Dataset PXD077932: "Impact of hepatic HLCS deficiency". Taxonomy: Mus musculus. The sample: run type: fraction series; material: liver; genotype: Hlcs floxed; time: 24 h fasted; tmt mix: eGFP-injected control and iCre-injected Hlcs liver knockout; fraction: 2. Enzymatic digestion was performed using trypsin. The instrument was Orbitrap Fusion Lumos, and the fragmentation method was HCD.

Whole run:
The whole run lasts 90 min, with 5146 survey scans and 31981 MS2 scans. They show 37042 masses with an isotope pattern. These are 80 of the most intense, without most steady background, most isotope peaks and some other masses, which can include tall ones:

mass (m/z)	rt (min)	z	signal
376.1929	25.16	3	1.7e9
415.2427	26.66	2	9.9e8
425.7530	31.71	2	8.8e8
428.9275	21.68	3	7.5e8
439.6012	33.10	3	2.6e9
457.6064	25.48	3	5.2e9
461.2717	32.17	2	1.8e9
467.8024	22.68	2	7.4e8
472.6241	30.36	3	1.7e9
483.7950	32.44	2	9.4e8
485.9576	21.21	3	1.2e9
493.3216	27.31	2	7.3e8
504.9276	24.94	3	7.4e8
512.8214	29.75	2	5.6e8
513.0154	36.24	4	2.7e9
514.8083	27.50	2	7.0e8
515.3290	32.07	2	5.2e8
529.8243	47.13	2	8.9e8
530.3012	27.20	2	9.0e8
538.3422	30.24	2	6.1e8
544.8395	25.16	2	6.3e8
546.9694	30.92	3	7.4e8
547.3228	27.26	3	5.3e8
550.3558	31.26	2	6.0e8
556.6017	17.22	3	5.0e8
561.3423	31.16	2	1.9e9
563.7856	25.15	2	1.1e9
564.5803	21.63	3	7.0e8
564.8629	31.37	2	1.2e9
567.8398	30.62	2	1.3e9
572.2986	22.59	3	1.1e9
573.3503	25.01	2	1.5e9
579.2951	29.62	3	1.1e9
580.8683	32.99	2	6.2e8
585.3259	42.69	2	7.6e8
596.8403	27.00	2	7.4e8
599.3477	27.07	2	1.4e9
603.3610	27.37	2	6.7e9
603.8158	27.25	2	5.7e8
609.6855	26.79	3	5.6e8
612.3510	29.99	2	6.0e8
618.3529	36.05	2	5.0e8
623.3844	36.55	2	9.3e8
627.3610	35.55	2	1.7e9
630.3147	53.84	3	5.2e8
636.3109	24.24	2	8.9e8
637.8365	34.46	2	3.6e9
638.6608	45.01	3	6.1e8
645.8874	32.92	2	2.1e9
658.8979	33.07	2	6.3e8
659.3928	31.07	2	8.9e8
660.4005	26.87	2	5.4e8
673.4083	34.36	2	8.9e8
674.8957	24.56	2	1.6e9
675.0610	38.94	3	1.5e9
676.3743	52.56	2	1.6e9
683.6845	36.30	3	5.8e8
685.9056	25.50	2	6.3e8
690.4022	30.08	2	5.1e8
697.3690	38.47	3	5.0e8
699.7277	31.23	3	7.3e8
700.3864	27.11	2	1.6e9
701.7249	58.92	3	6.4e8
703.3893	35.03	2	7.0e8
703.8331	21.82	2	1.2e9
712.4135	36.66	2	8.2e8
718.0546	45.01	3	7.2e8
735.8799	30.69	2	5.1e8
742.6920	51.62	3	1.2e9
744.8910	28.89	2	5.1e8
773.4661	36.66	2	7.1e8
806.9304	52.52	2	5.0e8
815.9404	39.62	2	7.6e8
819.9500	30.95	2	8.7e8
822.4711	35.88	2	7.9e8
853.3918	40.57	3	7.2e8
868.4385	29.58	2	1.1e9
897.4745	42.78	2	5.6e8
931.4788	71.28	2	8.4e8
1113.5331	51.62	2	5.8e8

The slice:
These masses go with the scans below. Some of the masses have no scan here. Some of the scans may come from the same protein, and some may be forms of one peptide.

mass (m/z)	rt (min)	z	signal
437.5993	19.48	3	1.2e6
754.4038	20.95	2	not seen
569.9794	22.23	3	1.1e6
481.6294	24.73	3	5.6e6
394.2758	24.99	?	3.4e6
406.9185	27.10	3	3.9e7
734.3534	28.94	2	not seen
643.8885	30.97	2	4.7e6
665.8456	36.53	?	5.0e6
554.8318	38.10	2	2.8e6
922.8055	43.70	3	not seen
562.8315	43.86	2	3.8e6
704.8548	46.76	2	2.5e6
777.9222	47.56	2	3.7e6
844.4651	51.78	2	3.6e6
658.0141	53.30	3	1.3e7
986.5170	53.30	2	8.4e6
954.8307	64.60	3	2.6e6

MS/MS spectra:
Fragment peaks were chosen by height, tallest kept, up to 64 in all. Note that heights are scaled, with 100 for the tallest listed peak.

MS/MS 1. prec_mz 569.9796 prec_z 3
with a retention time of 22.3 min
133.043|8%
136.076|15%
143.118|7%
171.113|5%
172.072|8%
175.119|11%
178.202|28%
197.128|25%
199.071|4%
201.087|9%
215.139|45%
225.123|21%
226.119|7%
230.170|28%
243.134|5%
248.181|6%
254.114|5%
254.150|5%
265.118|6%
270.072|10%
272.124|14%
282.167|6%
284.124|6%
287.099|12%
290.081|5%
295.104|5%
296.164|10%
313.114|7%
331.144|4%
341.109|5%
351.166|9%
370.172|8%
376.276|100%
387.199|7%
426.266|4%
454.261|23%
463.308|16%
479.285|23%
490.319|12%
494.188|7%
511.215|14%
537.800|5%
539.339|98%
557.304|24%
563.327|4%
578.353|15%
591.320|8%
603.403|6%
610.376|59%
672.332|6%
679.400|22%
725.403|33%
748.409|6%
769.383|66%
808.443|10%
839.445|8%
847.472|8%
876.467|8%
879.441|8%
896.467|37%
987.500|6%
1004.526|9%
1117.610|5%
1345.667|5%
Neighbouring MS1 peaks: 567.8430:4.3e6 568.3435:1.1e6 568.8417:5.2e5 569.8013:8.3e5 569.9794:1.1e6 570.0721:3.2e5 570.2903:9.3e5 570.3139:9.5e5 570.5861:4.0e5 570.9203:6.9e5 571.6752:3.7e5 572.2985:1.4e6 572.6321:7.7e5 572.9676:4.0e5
Peak labels:
175.119 y(1)
230.170 tag ion
282.167 y(4)^2
296.164 b(3)^2
426.266 a(2)
454.261 b(2)
563.327 y(4)
591.320 b(3)
748.409 y(6)
876.467 y(7)
987.500 y(8)-NH3
1004.526 y(8)
1117.610 y(9)
Best hit: (+229.16)-SHHLQQANIQFR, probability 0.90
Protein: Cytoplasmic dynein 1 heavy chain 1 (Dync1h1, Q9JHU4)

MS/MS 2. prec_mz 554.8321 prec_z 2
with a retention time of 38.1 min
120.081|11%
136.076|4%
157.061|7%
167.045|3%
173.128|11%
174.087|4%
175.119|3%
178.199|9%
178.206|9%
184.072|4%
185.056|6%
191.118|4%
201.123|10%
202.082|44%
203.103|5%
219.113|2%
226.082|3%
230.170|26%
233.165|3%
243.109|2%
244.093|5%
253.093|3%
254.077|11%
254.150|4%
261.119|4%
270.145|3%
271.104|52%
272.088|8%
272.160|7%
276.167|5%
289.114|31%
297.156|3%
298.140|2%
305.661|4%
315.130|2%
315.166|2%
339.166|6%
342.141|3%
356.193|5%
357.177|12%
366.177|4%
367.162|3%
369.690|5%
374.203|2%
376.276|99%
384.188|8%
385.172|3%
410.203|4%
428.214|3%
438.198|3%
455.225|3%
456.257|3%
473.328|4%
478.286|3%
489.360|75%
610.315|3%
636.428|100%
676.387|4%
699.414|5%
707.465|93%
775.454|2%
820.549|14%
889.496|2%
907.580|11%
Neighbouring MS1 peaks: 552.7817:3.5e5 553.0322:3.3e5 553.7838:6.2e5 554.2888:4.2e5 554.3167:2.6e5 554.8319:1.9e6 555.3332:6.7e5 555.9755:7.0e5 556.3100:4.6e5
Peak labels:
120.081 imm(F)
173.128 int. SL-CO
174.087 a(2)
184.072 b(2)-H2O
185.056 b(2)-NH3
191.118 int. AF-CO
201.123 int. SL
202.082 b(2)
219.113 int. AF
230.170 tag ion
254.150 int. SLA-H2O
261.119 a(3)
271.104 b(3)-H2O
272.088 b(3)-NH3
272.160 int. SLA
289.114 b(3)
297.156 int. NSL-H2O
315.166 int. NSL
376.276 y(1)
384.188 b(4)-H2O
385.172 b(4)-NH3
455.225 b(5)-H2O
489.360 y(2)
636.428 y(3)
707.465 y(4)
820.549 y(5)
907.580 y(6)
Best hit: SNSLAFIK(+229.16), probability 0.99
Protein: Cytoplasmic dynein 1 heavy chain 1 (Dync1h1, Q9JHU4)

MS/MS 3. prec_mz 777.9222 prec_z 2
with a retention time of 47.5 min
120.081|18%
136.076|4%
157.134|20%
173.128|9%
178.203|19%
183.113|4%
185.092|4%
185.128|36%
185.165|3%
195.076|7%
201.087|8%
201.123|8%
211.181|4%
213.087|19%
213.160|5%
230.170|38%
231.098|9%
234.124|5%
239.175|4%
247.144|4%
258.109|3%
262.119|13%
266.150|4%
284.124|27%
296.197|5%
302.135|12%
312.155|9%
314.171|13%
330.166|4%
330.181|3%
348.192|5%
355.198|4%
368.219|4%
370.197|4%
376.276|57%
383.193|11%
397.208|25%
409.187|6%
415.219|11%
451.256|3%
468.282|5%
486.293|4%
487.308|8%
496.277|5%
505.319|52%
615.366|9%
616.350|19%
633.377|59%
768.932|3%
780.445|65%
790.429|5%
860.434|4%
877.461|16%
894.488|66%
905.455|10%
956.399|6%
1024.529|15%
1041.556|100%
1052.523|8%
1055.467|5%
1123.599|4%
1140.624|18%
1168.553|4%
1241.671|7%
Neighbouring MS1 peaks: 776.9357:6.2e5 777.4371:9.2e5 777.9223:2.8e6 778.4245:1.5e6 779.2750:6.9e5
Peak labels:
120.081 imm(F)
157.134 a(2)
173.128 int. TV-CO
183.113 int. TV-H2O
185.128 b(2)
201.087 int. AE
201.123 int. TV
213.087 int. ET-H2O
230.170 tag ion
231.098 int. ET
234.124 int. FN-CO
247.144 int. VF
258.109 int. QE
262.119 int. FN
284.124 int. AET-H2O
302.135 int. AET
312.155 int. ETV-H2O
314.171 b(3)
330.166 int. ETV
330.181 int. TVF-H2O
348.192 int. TVF
376.276 y(1)
397.208 b(4)-H2O
409.187 int. FNF
415.219 b(4)
487.308 y(2)-H2O
496.277 b(5)-H2O
505.319 y(2)
615.366 y(3)-H2O
616.350 y(3)-NH3
633.377 y(3)
780.445 y(4)
877.461 y(5)-NH3
894.488 y(5)
1024.529 y(6)-NH3
1041.556 y(6)
1123.599 y(7)-NH3
1140.624 y(7)
1241.671 y(8)
Best hit: LAETVFNFQEK(+229.16), probability 0.99
Protein: Cytoplasmic dynein 1 heavy chain 1 (Dync1h1, Q9JHU4)

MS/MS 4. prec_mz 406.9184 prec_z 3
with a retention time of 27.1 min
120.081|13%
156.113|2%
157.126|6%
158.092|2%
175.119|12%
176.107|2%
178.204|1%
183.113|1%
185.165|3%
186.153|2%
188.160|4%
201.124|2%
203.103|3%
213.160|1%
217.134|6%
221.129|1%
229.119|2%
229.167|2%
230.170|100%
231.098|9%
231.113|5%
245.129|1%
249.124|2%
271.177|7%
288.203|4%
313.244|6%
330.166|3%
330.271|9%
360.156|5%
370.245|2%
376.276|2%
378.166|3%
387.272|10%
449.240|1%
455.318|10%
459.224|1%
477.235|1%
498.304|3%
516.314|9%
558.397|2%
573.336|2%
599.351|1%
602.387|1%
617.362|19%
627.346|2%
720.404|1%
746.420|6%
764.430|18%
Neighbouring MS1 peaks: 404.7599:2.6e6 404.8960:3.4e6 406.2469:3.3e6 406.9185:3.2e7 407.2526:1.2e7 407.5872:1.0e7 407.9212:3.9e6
Peak labels:
120.081 imm(F)
158.092 y(1)-NH3
175.119 y(1)
185.165 int. VI-CO
201.124 int. EV-CO
203.103 int. TE-CO
213.160 int. VI
217.134 int. PF-CO
221.129 int. FT-CO
229.119 int. EV
230.170 tag ion
231.098 int. TE
231.113 int. FT-H2O
245.129 int. PF
249.124 int. FT
271.177 y(2)-NH3
288.203 y(2)
330.166 int. TEV
330.271 a(1)
360.156 int. FTE-H2O
370.245 y(3)-NH3
378.166 int. FTE
387.272 y(3)
455.318 b(2)
477.235 int. FTEV
498.304 y(4)-H2O
516.314 y(4)
599.351 y(5)-H2O
602.387 b(3)
617.362 y(5)
746.420 y(6)-H2O
764.430 y(6)
Best hit: K(+229.16)PFTEVIR, probability 0.95
Protein: Alanine aminotransferase 1 (Gpt, Q8QZR5) (or a close relative)

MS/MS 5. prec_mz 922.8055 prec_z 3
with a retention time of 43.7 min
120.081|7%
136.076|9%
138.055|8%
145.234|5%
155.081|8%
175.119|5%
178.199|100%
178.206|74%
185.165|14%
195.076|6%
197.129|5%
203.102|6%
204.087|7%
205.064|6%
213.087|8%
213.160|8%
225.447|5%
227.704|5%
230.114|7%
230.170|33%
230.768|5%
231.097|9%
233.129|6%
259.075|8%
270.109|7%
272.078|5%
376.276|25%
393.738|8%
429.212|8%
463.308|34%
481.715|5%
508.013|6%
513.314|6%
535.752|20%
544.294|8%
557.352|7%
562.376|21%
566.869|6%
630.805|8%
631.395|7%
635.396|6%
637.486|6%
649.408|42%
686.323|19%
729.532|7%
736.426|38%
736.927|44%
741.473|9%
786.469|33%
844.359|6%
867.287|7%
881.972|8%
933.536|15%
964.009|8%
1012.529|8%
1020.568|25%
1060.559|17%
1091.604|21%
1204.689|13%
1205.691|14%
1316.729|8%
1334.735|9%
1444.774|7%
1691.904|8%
Peak labels:
120.081 imm(F)
136.076 imm(Y)
230.170 tag ion
376.276 y(1)
393.738 y(5)^2
429.212 int. PPYA
463.308 y(2)
562.376 y(3)
631.395 y(4)-H2O
649.408 y(4)
786.469 y(5)
933.536 y(6)
1020.568 y(7)
1091.604 y(8)
1204.689 y(9)
1205.691 y(9) isotope
1444.774 y(11)-NH3
Best hit: (+229.16)-TEMGPPYATQQELASFHSVSK(+229.16), probability 0.90
Protein: Alanine aminotransferase 1 (Gpt, Q8QZR5)

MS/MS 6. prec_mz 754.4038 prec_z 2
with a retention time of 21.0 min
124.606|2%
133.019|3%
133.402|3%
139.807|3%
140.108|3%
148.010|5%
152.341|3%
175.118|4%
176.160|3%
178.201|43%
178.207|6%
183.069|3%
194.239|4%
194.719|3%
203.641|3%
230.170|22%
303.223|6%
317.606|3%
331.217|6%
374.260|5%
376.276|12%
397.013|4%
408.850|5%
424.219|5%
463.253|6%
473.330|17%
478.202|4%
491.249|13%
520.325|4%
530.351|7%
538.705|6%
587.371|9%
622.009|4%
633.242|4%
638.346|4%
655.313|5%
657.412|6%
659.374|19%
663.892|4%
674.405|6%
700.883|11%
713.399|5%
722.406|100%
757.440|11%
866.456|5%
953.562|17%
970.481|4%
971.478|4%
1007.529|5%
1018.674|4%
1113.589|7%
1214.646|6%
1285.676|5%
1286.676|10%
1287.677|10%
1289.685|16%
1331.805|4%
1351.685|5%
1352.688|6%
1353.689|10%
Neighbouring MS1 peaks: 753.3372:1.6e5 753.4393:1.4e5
Peak labels:
230.170 tag ion
303.223 a(1)
331.217 b(1)
376.276 y(1)
463.253 a(2)
473.330 y(2)
491.249 b(2)
530.351 y(3)
587.371 y(4)
674.405 y(5)
722.406 precursor-CH4SO^2
757.440 y(6)-CH4SO
953.562 y(8)-CH4SO
971.478 b(8)-CH4SO
1113.589 y(9)-CH4SO
Best hit: (+229.16)-TC(+57.02)PVM(+15.99)SGGPK(+229.16), probability 0.99
Protein: MOB kinase activator 3B (Mob3b, Q8VE04)

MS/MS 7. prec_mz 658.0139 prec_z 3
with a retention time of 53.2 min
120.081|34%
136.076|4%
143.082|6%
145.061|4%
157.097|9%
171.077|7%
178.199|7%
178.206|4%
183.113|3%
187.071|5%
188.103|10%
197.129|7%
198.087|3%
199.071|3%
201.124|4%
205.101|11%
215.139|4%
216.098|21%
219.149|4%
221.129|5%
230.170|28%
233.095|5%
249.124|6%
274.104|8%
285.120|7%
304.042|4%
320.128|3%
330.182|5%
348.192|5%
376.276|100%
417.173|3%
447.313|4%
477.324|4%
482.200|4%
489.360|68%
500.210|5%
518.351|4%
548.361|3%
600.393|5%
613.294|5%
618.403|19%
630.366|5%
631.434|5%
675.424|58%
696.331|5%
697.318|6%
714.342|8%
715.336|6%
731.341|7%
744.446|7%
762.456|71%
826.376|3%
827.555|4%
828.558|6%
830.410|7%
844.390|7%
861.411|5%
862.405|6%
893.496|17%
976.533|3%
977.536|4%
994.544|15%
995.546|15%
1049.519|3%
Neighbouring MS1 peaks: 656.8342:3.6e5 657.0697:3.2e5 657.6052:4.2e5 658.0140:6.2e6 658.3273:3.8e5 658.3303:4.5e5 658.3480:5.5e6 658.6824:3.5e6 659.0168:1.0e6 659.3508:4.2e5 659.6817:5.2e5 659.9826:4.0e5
Peak labels:
120.081 imm(F)
145.061 int. SG
183.113 int. VT-H2O
187.071 int. GE
188.103 a(2)
197.129 int. TL-H2O
198.087 b(2)-H2O
199.071 b(2)-NH3
201.124 int. VT
205.101 int. TM-CO
215.139 int. TL
216.098 b(2)
221.129 int. TF-CO
230.170 tag ion
233.095 int. TM
249.124 int. TF
274.104 int. SGE
320.128 int. TMS
330.182 int. TFV-H2O
348.192 int. TFV
376.276 y(1)
417.173 b(4)
489.360 y(2)
500.210 b(5)-H2O
600.393 y(3)-H2O
613.294 b(6)-H2O
618.403 y(3)
675.424 y(4)
714.342 b(7)-H2O
744.446 y(5)-H2O
762.456 y(5)
861.411 b(8)-H2O
893.496 y(6)
976.533 y(7)-H2O
977.536 y(7)-H2O isotope
994.544 y(7)
995.546 y(7) isotope
Best hit: NTNSTLTFVTMSGELK(+229.16), probability 0.99
Protein: Phenazine biosynthesis-like domain-containing protein 2 (Pbld2, Q9CXN7)

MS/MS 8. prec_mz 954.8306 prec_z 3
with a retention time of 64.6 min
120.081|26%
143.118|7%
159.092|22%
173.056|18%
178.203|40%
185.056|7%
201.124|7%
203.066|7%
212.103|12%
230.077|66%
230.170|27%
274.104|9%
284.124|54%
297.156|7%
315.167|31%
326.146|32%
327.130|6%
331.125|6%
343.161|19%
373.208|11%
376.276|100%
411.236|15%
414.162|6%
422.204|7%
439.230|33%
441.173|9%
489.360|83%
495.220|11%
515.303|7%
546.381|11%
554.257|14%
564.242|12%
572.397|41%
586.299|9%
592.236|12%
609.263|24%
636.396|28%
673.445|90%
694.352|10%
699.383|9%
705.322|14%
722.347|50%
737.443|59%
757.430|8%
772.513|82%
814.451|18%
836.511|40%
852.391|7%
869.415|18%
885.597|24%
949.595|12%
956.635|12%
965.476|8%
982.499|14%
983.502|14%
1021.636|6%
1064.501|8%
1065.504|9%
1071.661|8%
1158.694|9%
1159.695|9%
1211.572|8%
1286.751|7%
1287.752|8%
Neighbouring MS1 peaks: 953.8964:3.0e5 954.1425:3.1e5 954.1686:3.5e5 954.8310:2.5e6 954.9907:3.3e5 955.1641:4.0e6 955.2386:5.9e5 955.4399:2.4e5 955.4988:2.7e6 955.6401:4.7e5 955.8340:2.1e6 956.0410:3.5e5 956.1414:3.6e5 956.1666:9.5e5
Peak labels:
120.081 imm(F)
173.056 b(2)
230.077 b(3)
230.170 tag ion
274.104 int. ASD
284.124 int. PAD
315.167 a(4)
326.146 int. PNN
327.130 int. DPN
331.125 int. GASD
343.161 b(4)
376.276 y(1)
422.204 b(5)-H2O
439.230 int. PNNI
441.173 int. DPNN
489.360 y(2)
495.220 int. PADPN
572.397 y(3)-CH4SO
586.299 int. PNNIF
609.263 int. PADPNN
636.396 y(3)
673.445 y(4)-CH4SO
699.383 int. PNNIFL
705.322 b(8)-H2O
737.443 y(4)
772.513 y(5)-CH4SO
836.511 y(5)
885.597 y(6)-CH4SO
949.595 y(6)
956.635 y(7)-CH4SO
1064.501 b(11)
1065.504 b(11) isotope
1071.661 y(8)-CH4SO
1158.694 y(9)-CH4SO
1159.695 y(9)-CH4SO isotope
1211.572 b(12)
1286.751 y(11)-CH4SO
1287.752 y(11)-CH4SO isotope
Best hit: DGGIPADPNNIFLSTGASDAIVTM(+15.99)LK(+229.16), probability 0.90
Protein: Alanine aminotransferase 1 (Gpt, Q8QZR5)

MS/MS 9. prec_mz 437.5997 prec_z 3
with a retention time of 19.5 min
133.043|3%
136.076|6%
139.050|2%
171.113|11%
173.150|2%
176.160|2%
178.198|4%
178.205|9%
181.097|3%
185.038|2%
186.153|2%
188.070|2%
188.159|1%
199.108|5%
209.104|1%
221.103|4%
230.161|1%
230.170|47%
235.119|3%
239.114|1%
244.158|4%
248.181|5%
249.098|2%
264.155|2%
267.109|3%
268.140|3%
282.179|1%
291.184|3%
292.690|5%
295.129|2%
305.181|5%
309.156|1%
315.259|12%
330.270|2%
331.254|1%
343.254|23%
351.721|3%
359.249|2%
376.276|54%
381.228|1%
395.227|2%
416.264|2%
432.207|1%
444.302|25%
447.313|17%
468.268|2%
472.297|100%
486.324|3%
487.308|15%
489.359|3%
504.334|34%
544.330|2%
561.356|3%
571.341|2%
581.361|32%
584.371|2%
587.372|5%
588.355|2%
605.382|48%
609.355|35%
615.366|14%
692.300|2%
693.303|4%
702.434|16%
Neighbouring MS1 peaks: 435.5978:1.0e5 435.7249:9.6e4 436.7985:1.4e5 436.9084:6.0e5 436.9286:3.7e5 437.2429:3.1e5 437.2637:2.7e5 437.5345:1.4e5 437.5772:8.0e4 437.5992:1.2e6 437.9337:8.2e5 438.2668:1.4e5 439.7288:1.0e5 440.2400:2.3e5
Peak labels:
171.113 int. PT-CO
181.097 int. PT-H2O
199.108 int. PT
230.170 tag ion
235.119 int. HP
239.114 int. EH-CO
244.158 y(2)-NH3^2
249.098 int. EH-H2O
267.109 int. EH
305.181 b(3)^2
315.259 a(1)
343.254 b(1)
351.721 y(4)^2
359.249 y(1)-NH3
376.276 y(1)
395.227 b(5)-H2O^2
444.302 a(2)
472.297 b(2)
486.324 y(2)-H2O
487.308 y(2)-NH3
504.334 y(2)
581.361 a(3)
587.372 y(3)-H2O
588.355 y(3)-NH3
605.382 y(3)
609.355 b(3)
702.434 y(4)
Best hit: (+229.16)-LEHPTQK(+229.16), probability 0.99
Protein: Diacylglycerol O-acyltransferase 2 (Dgat2, Q9DCV3)

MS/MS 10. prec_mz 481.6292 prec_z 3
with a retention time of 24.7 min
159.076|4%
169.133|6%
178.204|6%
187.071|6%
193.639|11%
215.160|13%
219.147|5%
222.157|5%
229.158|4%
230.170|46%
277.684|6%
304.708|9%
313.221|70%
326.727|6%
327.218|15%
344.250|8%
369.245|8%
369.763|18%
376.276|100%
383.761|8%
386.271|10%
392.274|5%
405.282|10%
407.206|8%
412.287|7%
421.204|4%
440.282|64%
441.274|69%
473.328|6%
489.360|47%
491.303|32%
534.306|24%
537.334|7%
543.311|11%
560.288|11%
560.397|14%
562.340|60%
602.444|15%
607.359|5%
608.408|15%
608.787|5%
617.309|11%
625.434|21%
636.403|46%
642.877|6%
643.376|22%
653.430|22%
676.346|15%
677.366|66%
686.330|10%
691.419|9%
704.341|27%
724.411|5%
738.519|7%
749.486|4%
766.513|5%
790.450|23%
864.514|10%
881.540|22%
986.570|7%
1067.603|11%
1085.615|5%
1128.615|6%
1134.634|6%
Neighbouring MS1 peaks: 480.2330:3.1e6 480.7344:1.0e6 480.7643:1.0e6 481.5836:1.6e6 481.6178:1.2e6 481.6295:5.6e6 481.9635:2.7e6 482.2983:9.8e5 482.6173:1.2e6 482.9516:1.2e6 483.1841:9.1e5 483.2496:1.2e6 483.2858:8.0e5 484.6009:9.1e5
Peak labels:
159.076 int. DA-CO
187.071 int. DA
193.639 b(1)^2
229.158 b(2)^2
230.170 tag ion
277.684 b(3)^2
327.218 b(4)^2
376.276 y(1)
383.761 b(5)^2
386.271 b(1)
440.282 b(2)-NH3
441.274 b(6)^2
491.303 y(2)
534.306 b(8)^2
537.334 b(3)-NH3
562.340 y(3)
625.434 a(4)
636.403 b(4)-NH3
653.430 b(4)
677.366 y(4)
738.519 a(5)
749.486 b(5)-NH3
766.513 b(5)
790.450 y(5)
864.514 b(6)-NH3
881.540 b(6)
986.570 y(7)
1067.603 b(8)
Best hit: (+229.16)-RAPVIDADK(+229.16), probability 0.99
Protein: Cytoplasmic dynein 1 heavy chain 1 (Dync1h1, Q9JHU4)

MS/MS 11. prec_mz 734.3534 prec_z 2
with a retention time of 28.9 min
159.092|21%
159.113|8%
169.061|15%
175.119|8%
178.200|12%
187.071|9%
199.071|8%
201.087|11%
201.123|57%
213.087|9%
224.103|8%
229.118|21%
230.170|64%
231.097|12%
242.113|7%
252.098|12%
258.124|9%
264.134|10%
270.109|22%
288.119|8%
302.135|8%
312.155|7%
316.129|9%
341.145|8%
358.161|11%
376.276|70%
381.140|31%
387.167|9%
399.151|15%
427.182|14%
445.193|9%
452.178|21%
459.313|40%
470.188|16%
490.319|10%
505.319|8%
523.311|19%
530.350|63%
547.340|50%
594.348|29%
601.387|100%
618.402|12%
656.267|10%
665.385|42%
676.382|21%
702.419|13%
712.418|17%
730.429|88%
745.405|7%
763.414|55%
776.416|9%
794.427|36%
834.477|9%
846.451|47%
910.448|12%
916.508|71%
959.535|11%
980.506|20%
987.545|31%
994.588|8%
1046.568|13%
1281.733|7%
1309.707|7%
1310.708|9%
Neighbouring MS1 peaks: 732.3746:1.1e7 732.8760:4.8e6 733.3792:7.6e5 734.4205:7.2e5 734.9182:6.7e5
Peak labels:
159.092 imm(W)
169.061 b(2)-H2O
187.071 b(2)
230.170 tag ion
270.109 b(3)-H2O
288.119 b(3)
302.135 int. TEA
376.276 y(1)
387.167 int. EAW
399.151 b(4)-H2O
459.313 y(2)-CH4SO
470.188 b(5)-H2O
523.311 y(2)
530.350 y(3)-CH4SO
594.348 y(3)
601.387 y(4)-CH4SO
656.267 b(6)-H2O
665.385 y(4)
730.429 y(5)-CH4SO
776.416 y(5)-H2O
794.427 y(5)
916.508 y(6)-CH4SO
980.506 y(6)
987.545 y(7)-CH4SO
Best hit: EGTEAWEAAM(+15.99)K(+229.16), probability 0.99
Protein: Cytoplasmic dynein 1 heavy chain 1 (Dync1h1, Q9JHU4)

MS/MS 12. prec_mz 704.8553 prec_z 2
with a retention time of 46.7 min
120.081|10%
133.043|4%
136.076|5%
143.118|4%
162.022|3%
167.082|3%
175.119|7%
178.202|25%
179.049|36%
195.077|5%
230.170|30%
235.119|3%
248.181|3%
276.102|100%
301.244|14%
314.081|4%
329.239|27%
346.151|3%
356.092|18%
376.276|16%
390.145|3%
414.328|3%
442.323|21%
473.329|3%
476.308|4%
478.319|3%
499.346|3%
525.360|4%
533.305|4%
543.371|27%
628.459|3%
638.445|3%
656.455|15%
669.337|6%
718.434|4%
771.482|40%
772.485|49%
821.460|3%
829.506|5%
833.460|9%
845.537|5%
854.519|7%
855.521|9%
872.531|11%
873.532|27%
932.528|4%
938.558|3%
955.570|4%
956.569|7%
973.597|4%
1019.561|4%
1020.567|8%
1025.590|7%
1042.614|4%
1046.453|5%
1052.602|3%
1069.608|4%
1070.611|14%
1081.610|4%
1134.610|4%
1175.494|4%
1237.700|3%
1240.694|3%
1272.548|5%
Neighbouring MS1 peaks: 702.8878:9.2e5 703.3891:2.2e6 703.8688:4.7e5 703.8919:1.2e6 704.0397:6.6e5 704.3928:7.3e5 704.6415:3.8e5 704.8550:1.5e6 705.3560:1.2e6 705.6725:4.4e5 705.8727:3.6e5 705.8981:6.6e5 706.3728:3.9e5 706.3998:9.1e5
Peak labels:
133.043 imm(C(cam))
179.049 y(1)
230.170 tag ion
276.102 y(2)
301.244 a(1)
329.239 b(1)
390.145 y(3)
414.328 a(2)
442.323 b(2)
525.360 b(3)-H2O
543.371 b(3)
628.459 a(4)
638.445 b(4)-H2O
656.455 b(4)
771.482 b(5)
854.519 b(6)-H2O
872.531 b(6)
955.570 b(7)-CH4SO
1019.561 b(7)
1069.608 b(8)-CH4SO
Best hit: (+229.16)-VLTLDTM(+15.99)NPC(+57.02), probability 0.99
Protein: Alanine aminotransferase 1 (Gpt, Q8QZR5)

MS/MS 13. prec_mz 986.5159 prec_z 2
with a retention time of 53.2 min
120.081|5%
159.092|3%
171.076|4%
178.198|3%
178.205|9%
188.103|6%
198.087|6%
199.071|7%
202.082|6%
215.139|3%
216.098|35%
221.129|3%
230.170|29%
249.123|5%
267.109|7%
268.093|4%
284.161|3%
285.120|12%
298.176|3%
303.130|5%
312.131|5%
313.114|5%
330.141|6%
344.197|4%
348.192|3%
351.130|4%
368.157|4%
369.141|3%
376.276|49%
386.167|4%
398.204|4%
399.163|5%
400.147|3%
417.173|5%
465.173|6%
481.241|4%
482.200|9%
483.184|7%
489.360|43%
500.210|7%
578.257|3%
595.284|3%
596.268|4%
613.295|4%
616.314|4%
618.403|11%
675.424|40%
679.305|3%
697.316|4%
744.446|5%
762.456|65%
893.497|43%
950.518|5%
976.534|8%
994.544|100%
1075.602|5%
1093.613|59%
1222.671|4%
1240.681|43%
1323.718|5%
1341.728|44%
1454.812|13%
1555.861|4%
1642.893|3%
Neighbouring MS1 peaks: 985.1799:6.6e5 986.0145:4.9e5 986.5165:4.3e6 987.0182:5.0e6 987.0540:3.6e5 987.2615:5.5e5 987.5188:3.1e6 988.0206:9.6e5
The same neutral mass as scan 7, in a different charge state and at about the same time. The peaks in common include that scan's b(4), y(1), y(2), y(3), y(4), y(5), y(6) and y(7).
Peak labels:
120.081 imm(F)
188.103 a(2)
198.087 b(2)-H2O
199.071 b(2)-NH3
202.082 int. NS
215.139 int. TL
216.098 b(2)
221.129 int. TF-CO
230.170 tag ion
249.123 int. TF
285.120 int. TNS-H2O
303.130 int. TNS
312.131 b(3)-H2O
313.114 b(3)-NH3
330.141 b(3)
348.192 int. TFV
376.276 y(1)
399.163 b(4)-H2O
400.147 b(4)-NH3
417.173 b(4)
489.360 y(2)
500.210 b(5)-H2O
613.295 b(6)-H2O
618.403 y(3)
675.424 y(4)
744.446 y(5)-H2O
762.456 y(5)
893.497 y(6)
976.534 y(7)-H2O
994.544 y(7)
1075.602 y(8)-H2O
1093.613 y(8)
1222.671 y(9)-H2O
1240.681 y(9)
1323.718 y(10)-H2O
1341.728 y(10)
1454.812 y(11)
1555.861 y(12)
1642.893 y(13)
Best hit: NTNSTLTFVTMSGELK(+229.16), probability 0.99
Protein: Phenazine biosynthesis-like domain-containing protein 2 (Pbld2, Q9CXN7)

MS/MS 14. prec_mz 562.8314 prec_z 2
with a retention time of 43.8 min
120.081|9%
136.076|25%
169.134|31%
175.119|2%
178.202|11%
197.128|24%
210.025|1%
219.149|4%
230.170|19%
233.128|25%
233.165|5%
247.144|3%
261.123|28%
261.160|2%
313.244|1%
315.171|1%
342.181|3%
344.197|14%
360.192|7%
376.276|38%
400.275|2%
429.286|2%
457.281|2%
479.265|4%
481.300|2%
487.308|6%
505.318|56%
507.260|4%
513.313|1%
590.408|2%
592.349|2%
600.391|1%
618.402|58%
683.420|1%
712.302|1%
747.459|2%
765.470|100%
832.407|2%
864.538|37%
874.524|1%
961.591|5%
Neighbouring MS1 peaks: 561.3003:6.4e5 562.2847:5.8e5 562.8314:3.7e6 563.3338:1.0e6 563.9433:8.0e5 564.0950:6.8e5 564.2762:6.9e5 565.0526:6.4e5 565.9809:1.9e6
Peak labels:
120.081 imm(F)
136.076 imm(Y)
169.134 int. PV-CO
197.128 int. PV
219.149 int. VF-CO
230.170 tag ion
233.128 a(2)
233.165 int. FL-CO
247.144 int. VF
261.123 b(2)
261.160 int. FL
342.181 b(3)-H2O
344.197 int. PVF
360.192 b(3)
376.276 y(1)
457.281 int. PVFL
479.265 a(4)
481.300 y(6)^2
487.308 y(2)-H2O
505.318 y(2)
507.260 b(4)
600.391 y(3)-H2O
618.402 y(3)
747.459 y(4)-H2O
765.470 y(4)
864.538 y(5)
961.591 y(6)
Best hit: YPVFLEK(+229.16), probability 0.99
Protein: 26S proteasome non-ATPase regulatory subunit 5 (Psmd5, Q8BJY1)

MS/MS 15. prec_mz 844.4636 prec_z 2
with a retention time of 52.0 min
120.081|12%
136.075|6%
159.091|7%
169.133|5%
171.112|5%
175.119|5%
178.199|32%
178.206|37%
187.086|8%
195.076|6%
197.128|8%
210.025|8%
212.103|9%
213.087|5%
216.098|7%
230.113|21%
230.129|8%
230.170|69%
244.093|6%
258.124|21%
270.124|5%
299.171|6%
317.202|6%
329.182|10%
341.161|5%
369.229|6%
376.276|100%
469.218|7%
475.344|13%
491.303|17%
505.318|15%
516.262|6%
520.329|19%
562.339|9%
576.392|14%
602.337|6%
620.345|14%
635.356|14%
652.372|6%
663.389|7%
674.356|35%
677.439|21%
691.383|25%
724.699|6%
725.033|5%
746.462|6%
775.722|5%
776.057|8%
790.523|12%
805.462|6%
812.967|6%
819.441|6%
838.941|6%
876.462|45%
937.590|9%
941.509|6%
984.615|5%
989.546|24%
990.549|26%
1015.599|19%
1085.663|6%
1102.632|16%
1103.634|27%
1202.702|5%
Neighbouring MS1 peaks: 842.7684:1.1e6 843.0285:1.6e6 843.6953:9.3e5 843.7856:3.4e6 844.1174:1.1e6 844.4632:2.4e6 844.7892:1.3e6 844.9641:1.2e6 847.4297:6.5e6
Peak labels:
159.091 imm(W)
230.129 a(2)
230.170 tag ion
258.124 b(2)
299.171 int. LGQ
329.182 int. TQV
341.161 b(3)-H2O
376.276 y(1)
469.218 b(4)-H2O
491.303 y(2)
602.337 y(3)-H2O
620.345 y(3)
674.356 y(4)-NH3
691.383 y(4)
819.441 y(5)
876.462 y(6)
989.546 y(7)
990.549 y(7) isotope
1102.632 y(8)
Best hit: AWTQVLLGQAEDK(+229.16), probability 0.99
Protein: Cytoplasmic dynein 1 heavy chain 1 (Dync1h1, Q9JHU4)

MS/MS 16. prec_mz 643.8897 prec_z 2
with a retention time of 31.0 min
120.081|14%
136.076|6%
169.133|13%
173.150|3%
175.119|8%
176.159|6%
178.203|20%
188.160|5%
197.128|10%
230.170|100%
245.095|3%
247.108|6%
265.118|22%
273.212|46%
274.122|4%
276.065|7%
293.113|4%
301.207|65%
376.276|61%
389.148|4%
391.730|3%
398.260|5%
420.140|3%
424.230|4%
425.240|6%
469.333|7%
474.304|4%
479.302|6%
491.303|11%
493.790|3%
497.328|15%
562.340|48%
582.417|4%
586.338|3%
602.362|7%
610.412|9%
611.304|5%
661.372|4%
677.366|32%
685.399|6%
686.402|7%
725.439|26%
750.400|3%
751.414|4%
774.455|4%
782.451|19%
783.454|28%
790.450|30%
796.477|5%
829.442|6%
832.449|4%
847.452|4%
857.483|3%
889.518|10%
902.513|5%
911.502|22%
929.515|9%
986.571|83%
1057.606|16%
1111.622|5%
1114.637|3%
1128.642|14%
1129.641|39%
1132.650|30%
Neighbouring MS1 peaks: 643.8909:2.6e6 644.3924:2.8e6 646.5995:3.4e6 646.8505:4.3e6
Relative to scan 10, the neutral mass is about 156.10 Da lighter. Recurring here: that scan's y(1), y(2), y(3), y(4), y(5) and y(7). Moved by the same mass: scan 10's b(4) to 497.328 (b(3) here), b(5) to 610.412 (b(4) here), b(6) to 725.439 (b(5) here), b(8) to 911.502 (b(7) here).
Peak labels:
169.133 int. PV-CO
197.128 int. PV
230.170 tag ion
273.212 a(1)
301.207 b(1)
376.276 y(1)
398.260 b(2)
425.240 int. PVID
469.333 a(3)
491.303 y(2)
493.790 y(7)^2
497.328 b(3)
562.340 y(3)
582.417 a(4)
610.412 b(4)
611.304 int. PVIDAD
677.366 y(4)
725.439 b(5)
790.450 y(5)
796.477 b(6)
889.518 y(6)
911.502 b(7)
986.571 y(7)
Best hit: (+229.16)-APVIDADK(+229.16), probability 0.99
Protein: Cytoplasmic dynein 1 heavy chain 1 (Dync1h1, Q9JHU4)

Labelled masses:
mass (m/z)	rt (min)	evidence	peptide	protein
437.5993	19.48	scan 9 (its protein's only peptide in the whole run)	(+229.16)-LEHPTQK(+229.16)	Dgat2 (rests on one peptide)
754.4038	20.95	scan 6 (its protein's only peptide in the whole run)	(+229.16)-TC(+57.02)PVM(+15.99)SGGPK(+229.16)	Mob3b (rests on one peptide)
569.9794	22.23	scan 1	(+229.16)-SHHLQQANIQFR	Dync1h1
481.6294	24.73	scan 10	(+229.16)-RAPVIDADK(+229.16)	Dync1h1
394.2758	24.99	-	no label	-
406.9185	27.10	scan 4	K(+229.16)PFTEVIR	Gpt (or a close relative)
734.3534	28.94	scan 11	EGTEAWEAAM(+15.99)K(+229.16)	Dync1h1
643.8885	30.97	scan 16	(+229.16)-APVIDADK(+229.16)	Dync1h1
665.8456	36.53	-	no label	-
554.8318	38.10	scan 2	SNSLAFIK(+229.16)	Dync1h1
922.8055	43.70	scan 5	(+229.16)-TEMGPPYATQQELASFHSVSK(+229.16)	Gpt
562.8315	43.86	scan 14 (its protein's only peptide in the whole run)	YPVFLEK(+229.16)	Psmd5 (rests on one peptide)
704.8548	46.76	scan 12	(+229.16)-VLTLDTM(+15.99)NPC(+57.02)	Gpt
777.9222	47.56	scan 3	LAETVFNFQEK(+229.16)	Dync1h1
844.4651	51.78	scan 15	AWTQVLLGQAEDK(+229.16)	Dync1h1
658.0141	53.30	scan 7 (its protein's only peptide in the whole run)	NTNSTLTFVTMSGELK(+229.16)	Pbld2 (rests on one peptide)
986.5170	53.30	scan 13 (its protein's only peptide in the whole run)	NTNSTLTFVTMSGELK(+229.16)	Pbld2 (rests on one peptide)
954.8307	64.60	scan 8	DGGIPADPNNIFLSTGASDAIVTM(+15.99)LK(+229.16)	Gpt

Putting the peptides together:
- Scans 1, 2, 3, 10, 11, 15 and 16: 7 peptides of Cytoplasmic dynein 1 heavy chain 1 (Dync1h1, Q9JHU4). These scans cover residues 111-127, 539-549, 834-844, 919-931 and 3531-3542 of its 4644 residues.
- Scans 4, 5, 8 and 12: 4 peptides of Alanine aminotransferase 1 (Gpt, Q8QZR5). These scans cover residues 20-29, 58-65, 144-169 and 294-314 of its 496 residues. 1 of the peptides could also come from a close relative.